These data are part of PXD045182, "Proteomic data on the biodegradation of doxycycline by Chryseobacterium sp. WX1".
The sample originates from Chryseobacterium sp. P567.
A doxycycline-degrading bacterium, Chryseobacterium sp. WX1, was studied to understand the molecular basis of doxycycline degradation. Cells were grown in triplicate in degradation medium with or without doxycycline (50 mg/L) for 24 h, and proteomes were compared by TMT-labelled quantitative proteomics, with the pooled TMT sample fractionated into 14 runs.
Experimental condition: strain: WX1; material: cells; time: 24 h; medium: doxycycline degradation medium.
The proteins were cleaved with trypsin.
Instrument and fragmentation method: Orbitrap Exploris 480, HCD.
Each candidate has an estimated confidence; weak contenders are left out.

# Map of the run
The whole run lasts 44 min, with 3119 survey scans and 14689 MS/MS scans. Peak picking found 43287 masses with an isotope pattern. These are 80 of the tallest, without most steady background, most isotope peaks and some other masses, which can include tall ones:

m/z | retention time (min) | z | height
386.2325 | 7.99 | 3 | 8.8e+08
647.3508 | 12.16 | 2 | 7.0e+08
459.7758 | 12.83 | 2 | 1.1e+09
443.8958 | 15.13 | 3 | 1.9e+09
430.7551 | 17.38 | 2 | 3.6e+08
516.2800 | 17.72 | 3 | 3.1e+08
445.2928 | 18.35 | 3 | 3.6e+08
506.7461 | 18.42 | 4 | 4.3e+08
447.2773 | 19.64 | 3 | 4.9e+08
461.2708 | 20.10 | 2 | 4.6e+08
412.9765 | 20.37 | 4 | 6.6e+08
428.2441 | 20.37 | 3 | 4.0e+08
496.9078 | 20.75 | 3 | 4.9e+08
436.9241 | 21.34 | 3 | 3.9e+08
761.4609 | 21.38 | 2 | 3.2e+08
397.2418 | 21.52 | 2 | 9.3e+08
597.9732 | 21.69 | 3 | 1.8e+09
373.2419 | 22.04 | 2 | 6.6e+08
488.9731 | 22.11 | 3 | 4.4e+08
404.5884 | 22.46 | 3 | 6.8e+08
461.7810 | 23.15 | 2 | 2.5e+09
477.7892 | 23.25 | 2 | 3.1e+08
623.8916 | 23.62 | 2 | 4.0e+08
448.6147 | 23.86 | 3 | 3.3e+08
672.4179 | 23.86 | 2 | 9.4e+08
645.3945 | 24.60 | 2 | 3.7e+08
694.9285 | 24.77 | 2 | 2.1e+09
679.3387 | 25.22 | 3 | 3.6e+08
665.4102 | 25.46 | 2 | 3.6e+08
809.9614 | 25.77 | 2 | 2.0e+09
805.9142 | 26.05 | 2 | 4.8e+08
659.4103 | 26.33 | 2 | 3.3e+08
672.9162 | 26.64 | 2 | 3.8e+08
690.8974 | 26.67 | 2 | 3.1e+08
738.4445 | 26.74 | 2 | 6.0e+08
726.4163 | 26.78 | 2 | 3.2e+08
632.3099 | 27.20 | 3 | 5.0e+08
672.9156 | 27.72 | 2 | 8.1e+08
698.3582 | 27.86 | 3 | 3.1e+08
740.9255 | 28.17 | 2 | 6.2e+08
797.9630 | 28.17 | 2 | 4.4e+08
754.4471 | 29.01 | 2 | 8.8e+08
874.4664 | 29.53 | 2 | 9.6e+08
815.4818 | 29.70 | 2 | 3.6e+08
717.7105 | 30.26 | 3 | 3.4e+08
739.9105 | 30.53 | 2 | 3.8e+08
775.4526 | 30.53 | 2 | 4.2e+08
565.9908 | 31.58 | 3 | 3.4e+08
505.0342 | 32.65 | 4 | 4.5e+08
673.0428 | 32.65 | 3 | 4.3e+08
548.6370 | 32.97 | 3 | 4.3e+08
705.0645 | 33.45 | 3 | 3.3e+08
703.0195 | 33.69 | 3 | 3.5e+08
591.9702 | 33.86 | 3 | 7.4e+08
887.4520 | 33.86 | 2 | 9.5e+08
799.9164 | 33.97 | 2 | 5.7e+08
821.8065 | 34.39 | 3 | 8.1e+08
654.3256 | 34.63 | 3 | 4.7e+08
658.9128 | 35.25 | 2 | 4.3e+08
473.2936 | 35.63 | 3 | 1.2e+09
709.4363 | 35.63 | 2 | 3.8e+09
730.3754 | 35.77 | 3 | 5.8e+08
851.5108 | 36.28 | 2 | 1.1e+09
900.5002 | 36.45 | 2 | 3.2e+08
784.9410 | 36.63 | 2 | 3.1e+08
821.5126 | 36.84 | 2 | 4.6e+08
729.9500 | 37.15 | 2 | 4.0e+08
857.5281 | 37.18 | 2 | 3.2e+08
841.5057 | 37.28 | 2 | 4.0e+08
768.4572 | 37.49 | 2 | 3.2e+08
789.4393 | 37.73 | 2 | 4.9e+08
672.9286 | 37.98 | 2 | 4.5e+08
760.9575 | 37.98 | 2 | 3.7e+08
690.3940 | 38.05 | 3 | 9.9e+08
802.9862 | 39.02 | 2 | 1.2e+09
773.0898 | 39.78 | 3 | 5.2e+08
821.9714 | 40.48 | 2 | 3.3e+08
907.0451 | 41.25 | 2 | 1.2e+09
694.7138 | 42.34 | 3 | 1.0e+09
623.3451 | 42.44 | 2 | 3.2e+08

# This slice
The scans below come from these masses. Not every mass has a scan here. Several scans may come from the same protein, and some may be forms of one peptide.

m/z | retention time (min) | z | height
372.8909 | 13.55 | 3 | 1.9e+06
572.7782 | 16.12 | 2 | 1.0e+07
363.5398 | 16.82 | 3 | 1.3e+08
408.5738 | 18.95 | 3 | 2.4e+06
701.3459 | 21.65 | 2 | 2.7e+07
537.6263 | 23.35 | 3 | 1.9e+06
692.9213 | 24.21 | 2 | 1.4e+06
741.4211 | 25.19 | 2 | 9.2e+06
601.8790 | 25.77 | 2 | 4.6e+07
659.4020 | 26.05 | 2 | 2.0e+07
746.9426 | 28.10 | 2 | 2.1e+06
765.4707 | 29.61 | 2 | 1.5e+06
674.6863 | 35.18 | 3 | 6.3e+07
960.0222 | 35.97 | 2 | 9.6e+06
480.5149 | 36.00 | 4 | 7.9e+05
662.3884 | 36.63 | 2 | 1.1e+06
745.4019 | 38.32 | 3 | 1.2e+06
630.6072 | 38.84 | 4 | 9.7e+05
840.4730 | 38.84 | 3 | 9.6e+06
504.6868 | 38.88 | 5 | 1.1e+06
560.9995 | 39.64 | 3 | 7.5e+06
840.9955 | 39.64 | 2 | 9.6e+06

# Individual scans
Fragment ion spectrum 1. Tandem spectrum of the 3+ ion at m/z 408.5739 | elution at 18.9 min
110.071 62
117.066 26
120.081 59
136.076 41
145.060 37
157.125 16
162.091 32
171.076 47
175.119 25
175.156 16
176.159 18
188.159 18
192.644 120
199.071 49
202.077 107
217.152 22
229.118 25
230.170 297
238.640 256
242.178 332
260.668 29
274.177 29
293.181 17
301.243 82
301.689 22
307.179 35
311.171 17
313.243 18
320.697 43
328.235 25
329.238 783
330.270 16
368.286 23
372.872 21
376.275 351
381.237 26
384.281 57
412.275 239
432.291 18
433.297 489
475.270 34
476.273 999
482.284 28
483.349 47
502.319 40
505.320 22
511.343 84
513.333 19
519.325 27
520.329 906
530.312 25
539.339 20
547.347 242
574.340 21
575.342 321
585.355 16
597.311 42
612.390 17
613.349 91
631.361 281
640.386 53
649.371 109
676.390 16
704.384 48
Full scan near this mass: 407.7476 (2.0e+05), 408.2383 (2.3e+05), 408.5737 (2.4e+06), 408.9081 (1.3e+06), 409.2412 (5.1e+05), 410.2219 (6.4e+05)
Labelled peaks: 117.07 = SG-CO internal, 145.06 = SG internal, 217.15 = y2++, 229.12 = VE internal, 230.17 = tag ion, 260.67 = y3++, 301.24 = a1, 329.24 = b1, 376.28 = y1, 412.28 = b2-CH4SO, 433.30 = y2, 476.27 = b2, 502.32 = y3-H2O, 511.34 = b3-CH4SO, 520.33 = y3, 547.35 = a3, 575.34 = b3, 631.36 = y4-H2O, 640.39 = b4-CH4SO, 649.37 = y4, 676.39 = a4, 704.38 = b4
Ranking:
#1 (+229.16)-VM(+15.99)VESGK(+229.16), probability 99%
Source protein: Ribonuclease Y (rny, A0A411DLU8, Chryseobacterium indologenes)

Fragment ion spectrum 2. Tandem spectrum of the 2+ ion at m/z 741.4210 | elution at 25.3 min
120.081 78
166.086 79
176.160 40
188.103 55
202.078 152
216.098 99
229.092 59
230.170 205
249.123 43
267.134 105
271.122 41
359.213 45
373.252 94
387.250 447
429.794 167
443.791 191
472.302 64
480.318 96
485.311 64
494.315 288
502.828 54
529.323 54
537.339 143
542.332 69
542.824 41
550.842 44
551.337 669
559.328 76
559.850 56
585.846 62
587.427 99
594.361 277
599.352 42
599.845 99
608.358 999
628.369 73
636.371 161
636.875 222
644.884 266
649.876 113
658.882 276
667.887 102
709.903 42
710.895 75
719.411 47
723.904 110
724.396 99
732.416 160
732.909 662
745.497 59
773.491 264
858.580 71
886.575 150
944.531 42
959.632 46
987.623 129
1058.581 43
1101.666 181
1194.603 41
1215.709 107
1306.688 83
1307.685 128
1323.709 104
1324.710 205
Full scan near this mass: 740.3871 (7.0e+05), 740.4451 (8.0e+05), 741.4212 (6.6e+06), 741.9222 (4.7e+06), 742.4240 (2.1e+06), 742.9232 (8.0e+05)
Labelled peaks: 120.08 = imm. F, 166.09 = y1, 188.10 = TN-CO internal, 216.10 = TN internal, 229.09 = NN internal, 230.17 = tag ion, 249.12 = y2-H2O, 267.13 = y2, 443.79 = b4++, 485.31 = b5-H2O++, 494.32 = b5++, 542.33 = b6-H2O++, 542.82 = b6-NH3++, 551.34 = b6++, 587.43 = b1, 599.35 = b7-H2O++, 599.85 = b7-NH3++, 608.36 = b7++, 649.88 = b8-H2O++, 658.88 = b8++, 732.42 = precursor-H2O++, 732.91 = precursor-NH3++, 745.50 = a3, 773.49 = b3, 858.58 = a4, 886.58 = b4, 959.63 = a5, 987.62 = b5, 1101.67 = b6, 1215.71 = b7
Ranking:
#1 (+229.16)-K(+229.16)GEITNNTF, probability 99%
Source protein: Ribonuclease R (rnr, A0A411DS81, Chryseobacterium indologenes)

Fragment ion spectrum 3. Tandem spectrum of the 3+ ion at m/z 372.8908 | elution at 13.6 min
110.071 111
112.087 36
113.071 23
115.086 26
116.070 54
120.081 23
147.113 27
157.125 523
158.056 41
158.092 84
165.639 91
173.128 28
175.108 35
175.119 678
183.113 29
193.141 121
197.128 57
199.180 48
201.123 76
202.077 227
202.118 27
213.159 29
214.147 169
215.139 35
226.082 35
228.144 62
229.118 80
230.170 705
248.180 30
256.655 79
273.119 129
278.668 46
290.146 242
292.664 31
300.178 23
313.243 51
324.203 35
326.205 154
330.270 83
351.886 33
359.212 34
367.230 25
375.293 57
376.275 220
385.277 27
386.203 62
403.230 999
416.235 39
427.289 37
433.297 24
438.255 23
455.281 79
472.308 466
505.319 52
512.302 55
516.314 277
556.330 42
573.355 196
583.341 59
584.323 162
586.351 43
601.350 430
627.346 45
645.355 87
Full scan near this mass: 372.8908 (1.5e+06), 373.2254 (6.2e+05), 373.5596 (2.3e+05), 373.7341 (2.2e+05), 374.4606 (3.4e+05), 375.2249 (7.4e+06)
Labelled peaks: 112.09 = imm. R-NH3, 158.09 = y1-NH3, 175.12 = y1, 201.12 = LD-CO internal, 202.12 = y3++, 228.14 = b2-NH3++, 229.12 = LD internal, 230.17 = tag ion, 273.12 = y2-NH3, 290.15 = y2, 292.66 = b3-NH3++, 330.27 = a1, 386.20 = y3-NH3, 403.23 = y3, 455.28 = b2-NH3, 472.31 = b2, 516.31 = y4, 573.36 = a3, 583.34 = b3-H2O, 584.32 = b3-NH3, 601.35 = b3, 627.35 = y5-H2O, 645.36 = y5
Ranking:
#1 K(+229.16)NEILDR, probability 85%
#2 other, probability 15%
Source protein: Ribonuclease Y (rny, A0A411DLU8, Chryseobacterium indologenes)

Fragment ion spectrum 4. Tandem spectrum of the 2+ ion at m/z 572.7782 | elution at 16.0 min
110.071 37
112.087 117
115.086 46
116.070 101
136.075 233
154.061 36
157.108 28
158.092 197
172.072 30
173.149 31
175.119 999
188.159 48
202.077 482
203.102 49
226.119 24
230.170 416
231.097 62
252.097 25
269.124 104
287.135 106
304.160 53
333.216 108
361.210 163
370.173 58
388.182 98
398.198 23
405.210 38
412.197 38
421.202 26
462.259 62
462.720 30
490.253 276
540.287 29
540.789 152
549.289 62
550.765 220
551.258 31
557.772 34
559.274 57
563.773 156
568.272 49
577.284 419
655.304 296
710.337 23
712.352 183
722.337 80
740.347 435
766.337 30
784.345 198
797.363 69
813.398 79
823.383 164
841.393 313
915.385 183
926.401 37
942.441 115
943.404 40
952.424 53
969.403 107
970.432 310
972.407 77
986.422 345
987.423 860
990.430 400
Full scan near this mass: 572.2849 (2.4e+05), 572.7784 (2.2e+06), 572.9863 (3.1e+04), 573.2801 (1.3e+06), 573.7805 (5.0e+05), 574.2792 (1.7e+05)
Labelled peaks: 112.09 = imm. R-NH3, 136.08 = imm. Y, 157.11 = y1-H2O, 158.09 = y1-NH3, 175.12 = y1, 203.10 = TE-CO internal, 230.17 = tag ion, 231.10 = TE internal, 287.14 = y2-NH3, 304.16 = y2, 333.22 = a1, 361.21 = b1, 388.18 = y3-NH3, 405.21 = y3, 462.26 = a2, 490.25 = b2, 549.29 = a3, 559.27 = b3-H2O, 563.77 = precursor-H2O++, 568.27 = y4, 577.28 = b3, 655.30 = y5, 712.35 = a4, 722.34 = b4-H2O, 740.35 = b4, 766.34 = y6-H2O, 784.35 = y6, 813.40 = a5, 823.38 = b5-H2O, 841.39 = b5, 942.44 = a6, 952.42 = b6-H2O, 970.43 = b6
Ranking:
#1 (+229.16)-MESYTER, probability 99%
Source protein: NAD-dependent epimerase/dehydratase family protein (EG352_22575, A0AAD1DX83, Chryseobacterium indologenes)

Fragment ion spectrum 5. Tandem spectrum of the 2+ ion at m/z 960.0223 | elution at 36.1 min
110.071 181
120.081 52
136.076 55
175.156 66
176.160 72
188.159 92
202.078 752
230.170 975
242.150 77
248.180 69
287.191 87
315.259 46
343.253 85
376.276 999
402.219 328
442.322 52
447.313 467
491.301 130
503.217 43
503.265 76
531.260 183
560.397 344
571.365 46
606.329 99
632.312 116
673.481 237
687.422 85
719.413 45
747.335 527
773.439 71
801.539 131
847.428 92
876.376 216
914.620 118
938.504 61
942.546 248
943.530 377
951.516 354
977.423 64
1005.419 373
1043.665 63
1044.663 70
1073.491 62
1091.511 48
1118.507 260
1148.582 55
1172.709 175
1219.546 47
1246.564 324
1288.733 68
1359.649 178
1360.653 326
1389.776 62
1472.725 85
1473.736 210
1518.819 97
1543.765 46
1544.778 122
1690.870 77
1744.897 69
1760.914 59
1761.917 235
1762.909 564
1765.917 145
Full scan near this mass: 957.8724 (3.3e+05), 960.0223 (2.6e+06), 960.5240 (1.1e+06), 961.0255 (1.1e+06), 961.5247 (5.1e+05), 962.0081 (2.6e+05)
Labelled peaks: 230.17 = tag ion, 242.15 = LQ internal, 287.19 = b1, 376.28 = y1, 402.22 = b2, 447.31 = y2, 503.27 = a3, 531.26 = b3, 560.40 = y3, 632.31 = b4, 673.48 = y4, 747.34 = b5, 801.54 = y5, 876.38 = b6, 914.62 = y6, 951.52 = precursor-NH3++, 977.42 = a7, 1005.42 = b7, 1043.67 = y7, 1044.66 = y7 M+1, 1118.51 = b8, 1172.71 = y8, 1246.56 = b9, 1359.65 = b10, 1472.73 = b11, 1543.77 = b12
Ranking:
#1 (+229.16)-GDETDEELQLLAK(+229.16), probability 99%
Source protein: Acyl-CoA reductase (EU348_21285, A0A411DTC6, Chryseobacterium indologenes) (or a close relative)

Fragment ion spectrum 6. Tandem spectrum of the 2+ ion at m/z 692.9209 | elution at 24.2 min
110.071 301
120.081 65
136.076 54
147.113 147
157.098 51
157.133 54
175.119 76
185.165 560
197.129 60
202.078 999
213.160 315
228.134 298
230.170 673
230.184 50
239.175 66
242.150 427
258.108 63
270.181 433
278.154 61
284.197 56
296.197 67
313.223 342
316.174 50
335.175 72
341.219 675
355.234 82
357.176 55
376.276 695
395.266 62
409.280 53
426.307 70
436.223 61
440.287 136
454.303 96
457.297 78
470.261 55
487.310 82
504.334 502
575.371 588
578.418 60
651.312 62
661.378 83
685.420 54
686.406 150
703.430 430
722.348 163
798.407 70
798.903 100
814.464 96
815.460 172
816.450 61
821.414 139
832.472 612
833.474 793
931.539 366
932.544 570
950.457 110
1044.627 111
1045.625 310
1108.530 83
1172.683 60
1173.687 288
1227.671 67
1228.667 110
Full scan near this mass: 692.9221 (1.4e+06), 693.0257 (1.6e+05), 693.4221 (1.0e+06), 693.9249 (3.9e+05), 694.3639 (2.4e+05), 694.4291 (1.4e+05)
Labelled peaks: 157.10 = VG internal, 185.17 = a2, 213.16 = b2, 228.13 = VGA internal, 230.17 = tag ion, 242.15 = GAL internal, 258.11 = EQ internal, 270.18 = b3, 284.20 = ALV internal, 313.22 = a4, 341.22 = b4, 357.18 = VEQ internal, 376.28 = y1, 426.31 = a5, 454.30 = b5, 470.26 = LVEQ internal, 487.31 = y2-NH3, 504.33 = y2, 575.37 = y3, 685.42 = y4-H2O, 686.41 = y4-NH3, 703.43 = y4, 814.46 = y5-H2O, 832.47 = y5, 931.54 = y6, 1044.63 = y7, 1172.68 = y9
Ranking:
#1 IVGALVEQAQK(+229.16), probability 99%
Source protein: ornithine aminotransferase (rocD, A0AAD0YWK2, Chryseobacterium indologenes)

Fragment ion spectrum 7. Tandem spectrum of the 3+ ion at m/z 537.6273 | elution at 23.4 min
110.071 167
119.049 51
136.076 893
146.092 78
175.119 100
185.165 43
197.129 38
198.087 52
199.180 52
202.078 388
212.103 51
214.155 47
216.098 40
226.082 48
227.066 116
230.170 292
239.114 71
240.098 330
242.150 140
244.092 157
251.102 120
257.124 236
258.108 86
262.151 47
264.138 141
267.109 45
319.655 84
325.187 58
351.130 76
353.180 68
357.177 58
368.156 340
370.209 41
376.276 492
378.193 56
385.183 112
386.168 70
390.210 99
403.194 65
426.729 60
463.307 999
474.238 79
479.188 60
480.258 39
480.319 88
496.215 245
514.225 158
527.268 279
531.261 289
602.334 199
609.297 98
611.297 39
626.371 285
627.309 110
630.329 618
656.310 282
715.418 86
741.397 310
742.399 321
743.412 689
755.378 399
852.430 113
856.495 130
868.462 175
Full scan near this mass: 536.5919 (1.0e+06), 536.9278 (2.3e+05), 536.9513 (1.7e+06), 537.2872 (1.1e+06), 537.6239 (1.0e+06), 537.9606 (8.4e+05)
Labelled peaks: 110.07 = imm. H, 175.12 = y1, 230.17 = tag ion, 262.15 = y2, 264.14 = y4++, 319.66 = y5-H2O++, 378.19 = y6++, 390.21 = y3, 474.24 = b2, 527.27 = y4, 531.26 = b3, 602.33 = b9-H2O++, 630.33 = b4, 656.31 = y5, 715.42 = a5, 743.41 = b5, 755.38 = y6, 856.50 = b6, 868.46 = y7
Ranking:
#1 (+229.16)-EN(+0.98)GVLIVEHQSR, probability 98%
Source protein: 16S rRNA (Guanine(966)-N(2))-methyltransferase RsmD (rsmD, A0A1Z3W837, Chryseobacterium indologenes)

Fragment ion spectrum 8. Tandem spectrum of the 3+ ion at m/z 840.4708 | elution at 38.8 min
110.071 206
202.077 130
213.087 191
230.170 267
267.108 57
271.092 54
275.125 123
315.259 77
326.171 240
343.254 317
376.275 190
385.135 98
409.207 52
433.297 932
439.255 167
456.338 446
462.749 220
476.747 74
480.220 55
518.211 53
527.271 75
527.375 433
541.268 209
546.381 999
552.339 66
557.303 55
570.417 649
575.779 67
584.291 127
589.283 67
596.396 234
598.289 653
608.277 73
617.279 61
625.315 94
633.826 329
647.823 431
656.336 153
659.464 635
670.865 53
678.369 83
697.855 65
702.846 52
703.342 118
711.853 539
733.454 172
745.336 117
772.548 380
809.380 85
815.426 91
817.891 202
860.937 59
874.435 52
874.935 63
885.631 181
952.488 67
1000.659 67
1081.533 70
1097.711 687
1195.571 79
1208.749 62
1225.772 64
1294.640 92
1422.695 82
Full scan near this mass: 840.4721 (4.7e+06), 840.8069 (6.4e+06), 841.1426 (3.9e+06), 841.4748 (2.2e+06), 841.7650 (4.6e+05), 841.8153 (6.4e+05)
Labelled peaks: 110.07 = imm. H, 213.09 = PD internal, 230.17 = tag ion, 267.11 = HE internal, 275.13 = HH internal, 315.26 = a1, 326.17 = PDI internal, 343.25 = b1, 376.28 = y1, 433.30 = y2, 439.26 = PDIL internal, 456.34 = b2, 476.75 = b6++, 480.22 = HENV internal, 518.21 = HHEN internal, 527.38 = b3, 541.27 = b7++, 546.38 = y3, 552.34 = PDILI internal, 589.28 = b8-H2O++, 598.29 = b8++, 647.82 = b9++, 659.46 = y4, 678.37 = b4, 702.85 = b10-H2O++, 703.34 = b10-NH3++, 711.85 = b10++, 772.55 = y5, 809.38 = b12-NH3++, 815.43 = b5, 817.89 = b12++, 874.44 = b13++, 874.94 = b13++ M+1, 885.63 = y6, 952.49 = b6, 1000.66 = y7, 1081.53 = b7, 1097.71 = y8, 1195.57 = b8, 1208.75 = y9-NH3, 1225.77 = y9, 1294.64 = b9, 1422.70 = b10
Ranking:
#1 (+229.16)-LIAC(+47.98)HHENVQPDILILGK(+229.16), probability 90%
Source protein: ornithine aminotransferase (rocD, A0AAD0YWK2, Chryseobacterium indologenes)

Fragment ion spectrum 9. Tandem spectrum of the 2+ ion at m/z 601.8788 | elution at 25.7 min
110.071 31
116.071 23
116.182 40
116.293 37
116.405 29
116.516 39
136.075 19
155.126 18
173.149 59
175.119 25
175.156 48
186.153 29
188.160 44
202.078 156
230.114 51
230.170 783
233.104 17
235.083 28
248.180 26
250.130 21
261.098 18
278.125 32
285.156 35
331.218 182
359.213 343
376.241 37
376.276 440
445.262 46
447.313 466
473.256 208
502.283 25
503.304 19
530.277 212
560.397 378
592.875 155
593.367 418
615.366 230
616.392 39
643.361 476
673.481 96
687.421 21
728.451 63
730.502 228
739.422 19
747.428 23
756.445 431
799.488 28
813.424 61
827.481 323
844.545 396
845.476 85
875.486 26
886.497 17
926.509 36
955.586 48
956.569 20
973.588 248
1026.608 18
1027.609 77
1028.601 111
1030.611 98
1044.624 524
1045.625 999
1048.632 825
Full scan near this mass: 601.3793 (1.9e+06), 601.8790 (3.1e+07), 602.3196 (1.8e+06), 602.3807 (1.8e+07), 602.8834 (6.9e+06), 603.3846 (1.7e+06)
Labelled peaks: 230.17 = tag ion, 285.16 = NGL internal, 331.22 = a1, 359.21 = b1, 376.28 = y1, 445.26 = a2, 447.31 = y2, 473.26 = b2, 502.28 = a3, 530.28 = b3, 560.40 = y3, 592.88 = precursor-H2O++, 593.37 = precursor-NH3++, 615.37 = a4, 643.36 = b4, 673.48 = y4, 728.45 = a5, 730.50 = y5, 739.42 = b5-NH3, 756.45 = b5, 799.49 = a6, 827.48 = b6, 844.55 = y6
Ranking:
#1 (+229.16)-ENGLLAK(+229.16), probability 99%
Source protein: ornithine aminotransferase (rocD, A0AAD0YWK2, Chryseobacterium indologenes)

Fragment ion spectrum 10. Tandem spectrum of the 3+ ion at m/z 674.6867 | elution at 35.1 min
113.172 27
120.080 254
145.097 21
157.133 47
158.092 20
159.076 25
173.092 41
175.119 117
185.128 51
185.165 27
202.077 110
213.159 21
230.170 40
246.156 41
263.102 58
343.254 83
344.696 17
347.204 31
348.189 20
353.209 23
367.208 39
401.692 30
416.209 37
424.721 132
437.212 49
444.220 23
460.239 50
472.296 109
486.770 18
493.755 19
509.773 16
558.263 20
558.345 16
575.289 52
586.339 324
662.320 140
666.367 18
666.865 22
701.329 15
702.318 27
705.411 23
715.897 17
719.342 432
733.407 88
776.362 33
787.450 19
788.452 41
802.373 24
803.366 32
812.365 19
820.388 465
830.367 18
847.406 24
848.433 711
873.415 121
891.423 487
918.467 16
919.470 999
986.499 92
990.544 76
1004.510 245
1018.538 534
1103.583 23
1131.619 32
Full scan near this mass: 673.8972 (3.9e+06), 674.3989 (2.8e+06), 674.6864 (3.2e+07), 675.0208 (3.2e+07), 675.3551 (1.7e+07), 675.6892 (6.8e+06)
Labelled peaks: 120.08 = imm. F, 145.10 = AT-CO internal, 157.13 = IA-CO internal, 158.09 = y1-NH3, 159.08 = TG internal, 173.09 = AT internal, 175.12 = y1, 185.13 = IA internal, 185.17 = VI-CO internal, 213.16 = VI internal, 230.17 = tag ion, 246.16 = y2, 263.10 = FD internal, 343.25 = b1, 347.20 = y3, 401.69 = y8-H2O++, 437.21 = y9-H2O++, 444.22 = y4-NH3, 472.30 = b2, 493.76 = y10-H2O++, 558.26 = y5-NH3, 558.35 = a3, 575.29 = y5, 586.34 = b3, 662.32 = y6, 701.33 = y7-H2O, 702.32 = y7-NH3, 705.41 = a4, 719.34 = y7, 733.41 = b4, 802.37 = y8-H2O, 803.37 = y8-NH3, 820.39 = y8, 848.43 = b5, 873.42 = y9-H2O, 891.42 = y9, 919.47 = b6, 986.50 = y10-H2O, 990.54 = a7, 1004.51 = y10, 1018.54 = b7, 1103.58 = y11, 1131.62 = b8
Ranking:
#1 (+229.16)-LENFDAVIATGSNNTAR, probability 99%
Source protein: Acyl-CoA reductase (EU348_21285, A0A411DTC6, Chryseobacterium indologenes)

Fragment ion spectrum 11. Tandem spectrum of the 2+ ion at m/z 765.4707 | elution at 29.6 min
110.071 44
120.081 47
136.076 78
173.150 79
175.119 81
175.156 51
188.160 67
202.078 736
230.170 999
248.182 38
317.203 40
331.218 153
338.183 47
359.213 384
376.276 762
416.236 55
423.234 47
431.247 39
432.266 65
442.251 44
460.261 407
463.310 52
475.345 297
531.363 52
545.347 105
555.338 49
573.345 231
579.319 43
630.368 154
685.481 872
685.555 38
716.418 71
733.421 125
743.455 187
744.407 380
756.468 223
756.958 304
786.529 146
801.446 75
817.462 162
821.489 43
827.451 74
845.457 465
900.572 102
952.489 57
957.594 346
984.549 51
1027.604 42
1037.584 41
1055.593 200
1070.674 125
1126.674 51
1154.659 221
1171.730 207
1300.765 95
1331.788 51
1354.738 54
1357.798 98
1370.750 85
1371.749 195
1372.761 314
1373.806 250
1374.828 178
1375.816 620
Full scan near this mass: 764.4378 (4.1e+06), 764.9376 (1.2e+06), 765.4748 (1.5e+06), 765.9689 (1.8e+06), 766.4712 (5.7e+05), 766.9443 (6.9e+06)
Labelled peaks: 230.17 = tag ion, 331.22 = a1, 359.21 = b1, 376.28 = y1, 432.27 = a2, 442.25 = b2-H2O, 460.26 = b2, 475.35 = y2, 545.35 = a3, 555.34 = b3-H2O, 573.35 = b3, 630.37 = b4, 685.48 = y4, 716.42 = a5, 744.41 = b5, 756.47 = precursor-H2O++, 756.96 = precursor-NH3++, 786.53 = y5, 817.46 = a6, 827.45 = b6-H2O, 845.46 = b6, 900.57 = y6, 957.59 = y7, 1027.60 = a8, 1037.58 = b8-H2O, 1055.59 = b8, 1070.67 = y8, 1126.67 = a9, 1154.66 = b9, 1171.73 = y9
Ranking:
#1 (+229.16)-ETIGNTPLVK(+229.16), probability 99%
Source protein: Pyridoxal-phosphate dependent enzyme (EU348_04150, A0A411DJ69, Chryseobacterium indologenes)

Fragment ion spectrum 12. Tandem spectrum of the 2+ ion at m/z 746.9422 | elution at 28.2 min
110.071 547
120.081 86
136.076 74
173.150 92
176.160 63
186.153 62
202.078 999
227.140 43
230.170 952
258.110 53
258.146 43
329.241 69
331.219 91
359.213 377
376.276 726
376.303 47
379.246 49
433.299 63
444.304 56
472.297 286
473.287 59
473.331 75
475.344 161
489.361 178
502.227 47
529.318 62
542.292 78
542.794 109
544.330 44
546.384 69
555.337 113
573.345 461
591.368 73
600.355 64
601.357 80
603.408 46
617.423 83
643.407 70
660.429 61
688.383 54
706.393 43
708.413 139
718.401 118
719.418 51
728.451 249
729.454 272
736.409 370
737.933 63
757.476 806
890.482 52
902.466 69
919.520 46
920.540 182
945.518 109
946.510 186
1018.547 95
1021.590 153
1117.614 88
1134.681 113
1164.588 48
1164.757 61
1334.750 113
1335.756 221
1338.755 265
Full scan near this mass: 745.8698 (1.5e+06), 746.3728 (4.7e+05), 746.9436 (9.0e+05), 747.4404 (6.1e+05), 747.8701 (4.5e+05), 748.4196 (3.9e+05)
Labelled peaks: 136.08 = imm. Y, 230.17 = tag ion, 331.22 = a1, 359.21 = b1, 376.28 = y1, 379.25 = y5++, 444.30 = a2, 472.30 = b2, 475.34 = y2, 555.34 = b3-H2O, 573.35 = b3, 603.41 = y3, 643.41 = y4-NH3, 660.43 = y4, 708.41 = a4, 718.40 = b4-H2O, 736.41 = b4, 737.93 = precursor-H2O++, 757.48 = y5, 890.48 = b6, 920.54 = y6, 1018.55 = b7, 1021.59 = y7, 1117.61 = b8, 1134.68 = y8
Ranking:
#1 (+229.16)-ELTYPGQVK(+229.16), probability 99%
Source protein: Ribonuclease Y (rny, A0A411DLU8, Chryseobacterium indologenes)

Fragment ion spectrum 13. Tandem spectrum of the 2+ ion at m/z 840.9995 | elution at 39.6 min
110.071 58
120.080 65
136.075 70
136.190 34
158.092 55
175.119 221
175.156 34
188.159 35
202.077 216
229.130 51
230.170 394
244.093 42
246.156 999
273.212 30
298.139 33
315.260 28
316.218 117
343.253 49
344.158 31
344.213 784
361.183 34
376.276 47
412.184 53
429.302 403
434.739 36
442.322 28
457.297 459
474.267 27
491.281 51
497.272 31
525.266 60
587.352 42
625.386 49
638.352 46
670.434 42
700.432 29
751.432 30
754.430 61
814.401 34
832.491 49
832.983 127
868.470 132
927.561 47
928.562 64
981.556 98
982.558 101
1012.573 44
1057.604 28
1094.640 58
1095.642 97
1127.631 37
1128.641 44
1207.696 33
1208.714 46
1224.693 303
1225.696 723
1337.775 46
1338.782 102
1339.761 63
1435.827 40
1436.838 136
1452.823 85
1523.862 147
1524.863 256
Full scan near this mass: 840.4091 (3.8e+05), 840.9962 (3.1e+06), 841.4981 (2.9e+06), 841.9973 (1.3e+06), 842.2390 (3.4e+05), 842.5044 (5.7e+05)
Labelled peaks: 158.09 = y1-NH3, 175.12 = y1, 229.13 = y2-NH3, 230.17 = tag ion, 244.09 = EN internal, 246.16 = y2, 298.14 = PAE internal, 316.22 = a1, 344.16 = y3-NH3, 344.21 = b1, 361.18 = y3, 412.18 = PAEN internal, 429.30 = a2, 457.30 = b2, 474.27 = y4, 525.27 = PAENL internal, 587.35 = y5, 625.39 = b4, 638.35 = PAENLI internal, 700.43 = y6, 754.43 = b5, 868.47 = b6, 927.56 = y8, 981.56 = b7, 982.56 = b7 M+1, 1094.64 = b8, 1127.63 = y10, 1128.64 = y10 M+1, 1224.69 = y11, 1337.78 = y12, 1435.83 = b11
Ranking:
#1 (+229.16)-NIPAENLIILDAR, probability 99%
Source protein: Sulfurtransferase (EU348_18675, A0A411DRU8, Chryseobacterium indologenes)

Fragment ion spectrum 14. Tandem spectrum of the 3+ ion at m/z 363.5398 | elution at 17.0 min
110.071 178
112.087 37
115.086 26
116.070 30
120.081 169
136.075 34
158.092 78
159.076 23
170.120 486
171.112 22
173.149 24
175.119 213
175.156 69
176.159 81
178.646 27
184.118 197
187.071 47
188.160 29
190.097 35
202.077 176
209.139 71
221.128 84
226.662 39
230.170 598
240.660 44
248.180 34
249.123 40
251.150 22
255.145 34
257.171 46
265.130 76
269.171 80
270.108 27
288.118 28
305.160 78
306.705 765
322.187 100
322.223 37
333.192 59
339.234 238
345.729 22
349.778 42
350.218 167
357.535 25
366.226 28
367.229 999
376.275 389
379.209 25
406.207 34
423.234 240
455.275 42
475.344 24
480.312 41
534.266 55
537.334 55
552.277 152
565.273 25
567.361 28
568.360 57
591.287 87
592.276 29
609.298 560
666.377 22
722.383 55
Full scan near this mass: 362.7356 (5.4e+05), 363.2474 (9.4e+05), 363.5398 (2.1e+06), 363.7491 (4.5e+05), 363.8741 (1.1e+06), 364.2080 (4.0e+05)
Labelled peaks: 110.07 = imm. H, 112.09 = imm. R-NH3, 120.08 = imm. F, 158.09 = y1-NH3, 159.08 = GE-CO internal, 171.11 = LG internal, 175.12 = y1, 184.12 = b1++, 187.07 = GE internal, 221.13 = TF-CO internal, 230.17 = tag ion, 240.66 = b2++, 249.12 = TF internal, 269.17 = b3++, 270.11 = GET-H2O internal, 288.12 = GET internal, 305.16 = y2-NH3, 322.19 = y2, 339.23 = a1, 357.54 = precursor-H2O+++, 367.23 = b1, 406.21 = y3-NH3, 423.23 = y3, 480.31 = b2, 534.27 = y4-H2O, 537.33 = b3, 552.28 = y4, 591.29 = y5-H2O, 592.28 = y5-NH3, 609.30 = y5, 666.38 = b4, 722.38 = y6
Ranking:
#1 (+229.16)-HLGETFR, probability 99%
Source protein: Ribonuclease R (rnr, A0A411DS81, Chryseobacterium indologenes)

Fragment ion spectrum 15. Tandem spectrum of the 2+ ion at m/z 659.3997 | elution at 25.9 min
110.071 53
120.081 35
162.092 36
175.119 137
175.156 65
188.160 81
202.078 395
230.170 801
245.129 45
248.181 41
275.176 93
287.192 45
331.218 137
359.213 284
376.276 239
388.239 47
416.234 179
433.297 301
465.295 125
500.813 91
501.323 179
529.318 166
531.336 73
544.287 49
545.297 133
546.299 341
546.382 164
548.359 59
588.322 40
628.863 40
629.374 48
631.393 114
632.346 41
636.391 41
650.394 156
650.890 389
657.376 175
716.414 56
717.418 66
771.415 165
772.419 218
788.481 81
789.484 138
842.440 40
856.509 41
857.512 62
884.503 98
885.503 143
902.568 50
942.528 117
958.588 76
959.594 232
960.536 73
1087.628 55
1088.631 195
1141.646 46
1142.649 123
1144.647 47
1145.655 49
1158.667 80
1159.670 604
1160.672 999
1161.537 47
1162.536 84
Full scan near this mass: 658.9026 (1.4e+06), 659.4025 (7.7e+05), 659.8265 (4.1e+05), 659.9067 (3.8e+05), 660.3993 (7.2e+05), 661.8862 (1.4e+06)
Labelled peaks: 230.17 = tag ion, 331.22 = a1, 359.21 = b1, 376.28 = y1, 388.24 = a2, 416.23 = b2, 433.30 = y2, 501.32 = a3, 529.32 = b3, 546.38 = y3, 657.38 = b4, 771.42 = b5, 772.42 = b5 M+1, 788.48 = y5, 789.48 = y5 M+1, 856.51 = a6, 857.51 = a6 M+1, 884.50 = b6, 885.50 = b6 M+1, 958.59 = y7, 959.59 = y7 M+1
Ranking:
#1 (+229.16)-EGLQNLGK(+229.16) picked at isotope +1, probability 99%
Source protein: Histidinol dehydrogenase (hisD, A0A411DTT5, Chryseobacterium indologenes)

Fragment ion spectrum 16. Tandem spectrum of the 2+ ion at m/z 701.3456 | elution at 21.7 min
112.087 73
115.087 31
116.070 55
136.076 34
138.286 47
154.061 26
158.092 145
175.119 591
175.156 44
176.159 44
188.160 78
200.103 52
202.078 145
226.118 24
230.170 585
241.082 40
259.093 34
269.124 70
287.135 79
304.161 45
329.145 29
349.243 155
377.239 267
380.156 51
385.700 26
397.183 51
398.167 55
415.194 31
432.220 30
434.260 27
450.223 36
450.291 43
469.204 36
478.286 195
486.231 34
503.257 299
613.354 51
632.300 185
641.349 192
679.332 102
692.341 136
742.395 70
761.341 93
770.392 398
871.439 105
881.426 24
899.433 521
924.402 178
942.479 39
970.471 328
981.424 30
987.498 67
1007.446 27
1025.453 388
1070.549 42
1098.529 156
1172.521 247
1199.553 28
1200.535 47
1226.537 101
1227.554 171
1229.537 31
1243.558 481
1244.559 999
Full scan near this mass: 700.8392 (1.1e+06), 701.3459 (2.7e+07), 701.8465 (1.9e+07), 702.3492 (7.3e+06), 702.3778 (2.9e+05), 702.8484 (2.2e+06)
Labelled peaks: 112.09 = imm. R-NH3, 136.08 = imm. Y, 158.09 = y1-NH3, 175.12 = y1, 200.10 = AQ internal, 230.17 = tag ion, 241.08 = EE-H2O internal, 259.09 = EE internal, 287.14 = y2-NH3, 304.16 = y2, 329.15 = EAQ internal, 349.24 = a1, 377.24 = b1, 415.19 = y3-NH3, 432.22 = y3, 450.29 = a2, 478.29 = b2, 486.23 = y4-NH3, 503.26 = y4, 613.35 = a3, 632.30 = y5, 641.35 = b3, 692.34 = precursor-H2O++, 742.40 = a4, 761.34 = y6, 770.39 = b4, 871.44 = a5, 881.43 = b5-H2O, 899.43 = b5, 924.40 = y7, 942.48 = a6, 970.47 = b6, 1007.45 = y8-H2O, 1025.45 = y8, 1098.53 = b7
Ranking:
#1 (+229.16)-FTYEEAQER, probability 99%
Source protein: Ribonuclease R (rnr, A0A411DS81, Chryseobacterium indologenes)

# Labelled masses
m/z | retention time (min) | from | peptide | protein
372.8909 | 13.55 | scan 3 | K(+229.16)NEILDR | rny
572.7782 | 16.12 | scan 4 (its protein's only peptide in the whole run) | (+229.16)-MESYTER | NAD-dependent epimerase/dehydratase family protein (A0AAD1DX83) (rests on one peptide)
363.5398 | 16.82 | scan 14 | (+229.16)-HLGETFR | rnr
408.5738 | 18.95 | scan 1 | (+229.16)-VM(+15.99)VESGK(+229.16) | rny
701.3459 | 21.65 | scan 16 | (+229.16)-FTYEEAQER | rnr
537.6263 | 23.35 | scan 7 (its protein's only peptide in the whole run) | (+229.16)-EN(+0.98)GVLIVEHQSR | rsmD (rests on one peptide)
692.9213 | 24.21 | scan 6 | IVGALVEQAQK(+229.16) | rocD
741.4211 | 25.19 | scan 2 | (+229.16)-K(+229.16)GEITNNTF | rnr
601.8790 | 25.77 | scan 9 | (+229.16)-ENGLLAK(+229.16) | rocD
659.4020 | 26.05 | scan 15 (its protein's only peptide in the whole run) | (+229.16)-EGLQNLGK(+229.16) picked at isotope +1 | hisD (rests on one peptide)
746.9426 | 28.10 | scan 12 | (+229.16)-ELTYPGQVK(+229.16) | rny
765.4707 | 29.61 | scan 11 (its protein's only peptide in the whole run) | (+229.16)-ETIGNTPLVK(+229.16) | Pyridoxal-phosphate dependent enzyme (A0A411DJ69) (rests on one peptide)
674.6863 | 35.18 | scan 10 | (+229.16)-LENFDAVIATGSNNTAR | Acyl-CoA reductase (A0A411DTC6)
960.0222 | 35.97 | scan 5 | (+229.16)-GDETDEELQLLAK(+229.16) | Acyl-CoA reductase (A0A411DTC6) (or a close relative)
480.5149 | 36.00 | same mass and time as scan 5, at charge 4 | (+229.16)-GDETDEELQLLAK(+229.16) | Acyl-CoA reductase (A0A411DTC6) (or a close relative)
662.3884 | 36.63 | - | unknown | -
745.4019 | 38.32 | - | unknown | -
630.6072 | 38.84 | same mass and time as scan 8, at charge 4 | (+229.16)-LIAC(+47.98)HHENVQPDILILGK(+229.16) | rocD
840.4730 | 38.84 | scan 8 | (+229.16)-LIAC(+47.98)HHENVQPDILILGK(+229.16) | rocD
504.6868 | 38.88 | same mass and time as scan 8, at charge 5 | (+229.16)-LIAC(+47.98)HHENVQPDILILGK(+229.16) | rocD
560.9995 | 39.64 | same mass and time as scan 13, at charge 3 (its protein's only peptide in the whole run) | (+229.16)-NIPAENLIILDAR | Sulfurtransferase (A0A411DRU8) (rests on one peptide)
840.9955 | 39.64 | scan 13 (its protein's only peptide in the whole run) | (+229.16)-NIPAENLIILDAR | Sulfurtransferase (A0A411DRU8) (rests on one peptide)

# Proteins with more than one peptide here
- Scans 1, 3 and 12: 3 peptides of Ribonuclease Y (rny, A0A411DLU8, Chryseobacterium indologenes). These scans cover residues 124-130, 474-480 and 500-508 of its 522 residues.
- Scans 2, 14 and 16: 3 peptides of Ribonuclease R (rnr, A0A411DS81, Chryseobacterium indologenes). These scans cover residues 383-391, 475-483 and 599-605 of its 683 residues.
- Scans 5 and 10: 2 peptides of Acyl-CoA reductase (EU348_21285, A0A411DTC6, Chryseobacterium indologenes). These scans cover residues 147-163 and 188-200 of its 344 residues. 1 of the peptides could also come from a close relative.
- Scans 6, 8 and 9: 3 peptides of ornithine aminotransferase (rocD, A0AAD0YWK2, Chryseobacterium indologenes). These scans cover residues 67-77, 247-264 and 374-380 of its 416 residues.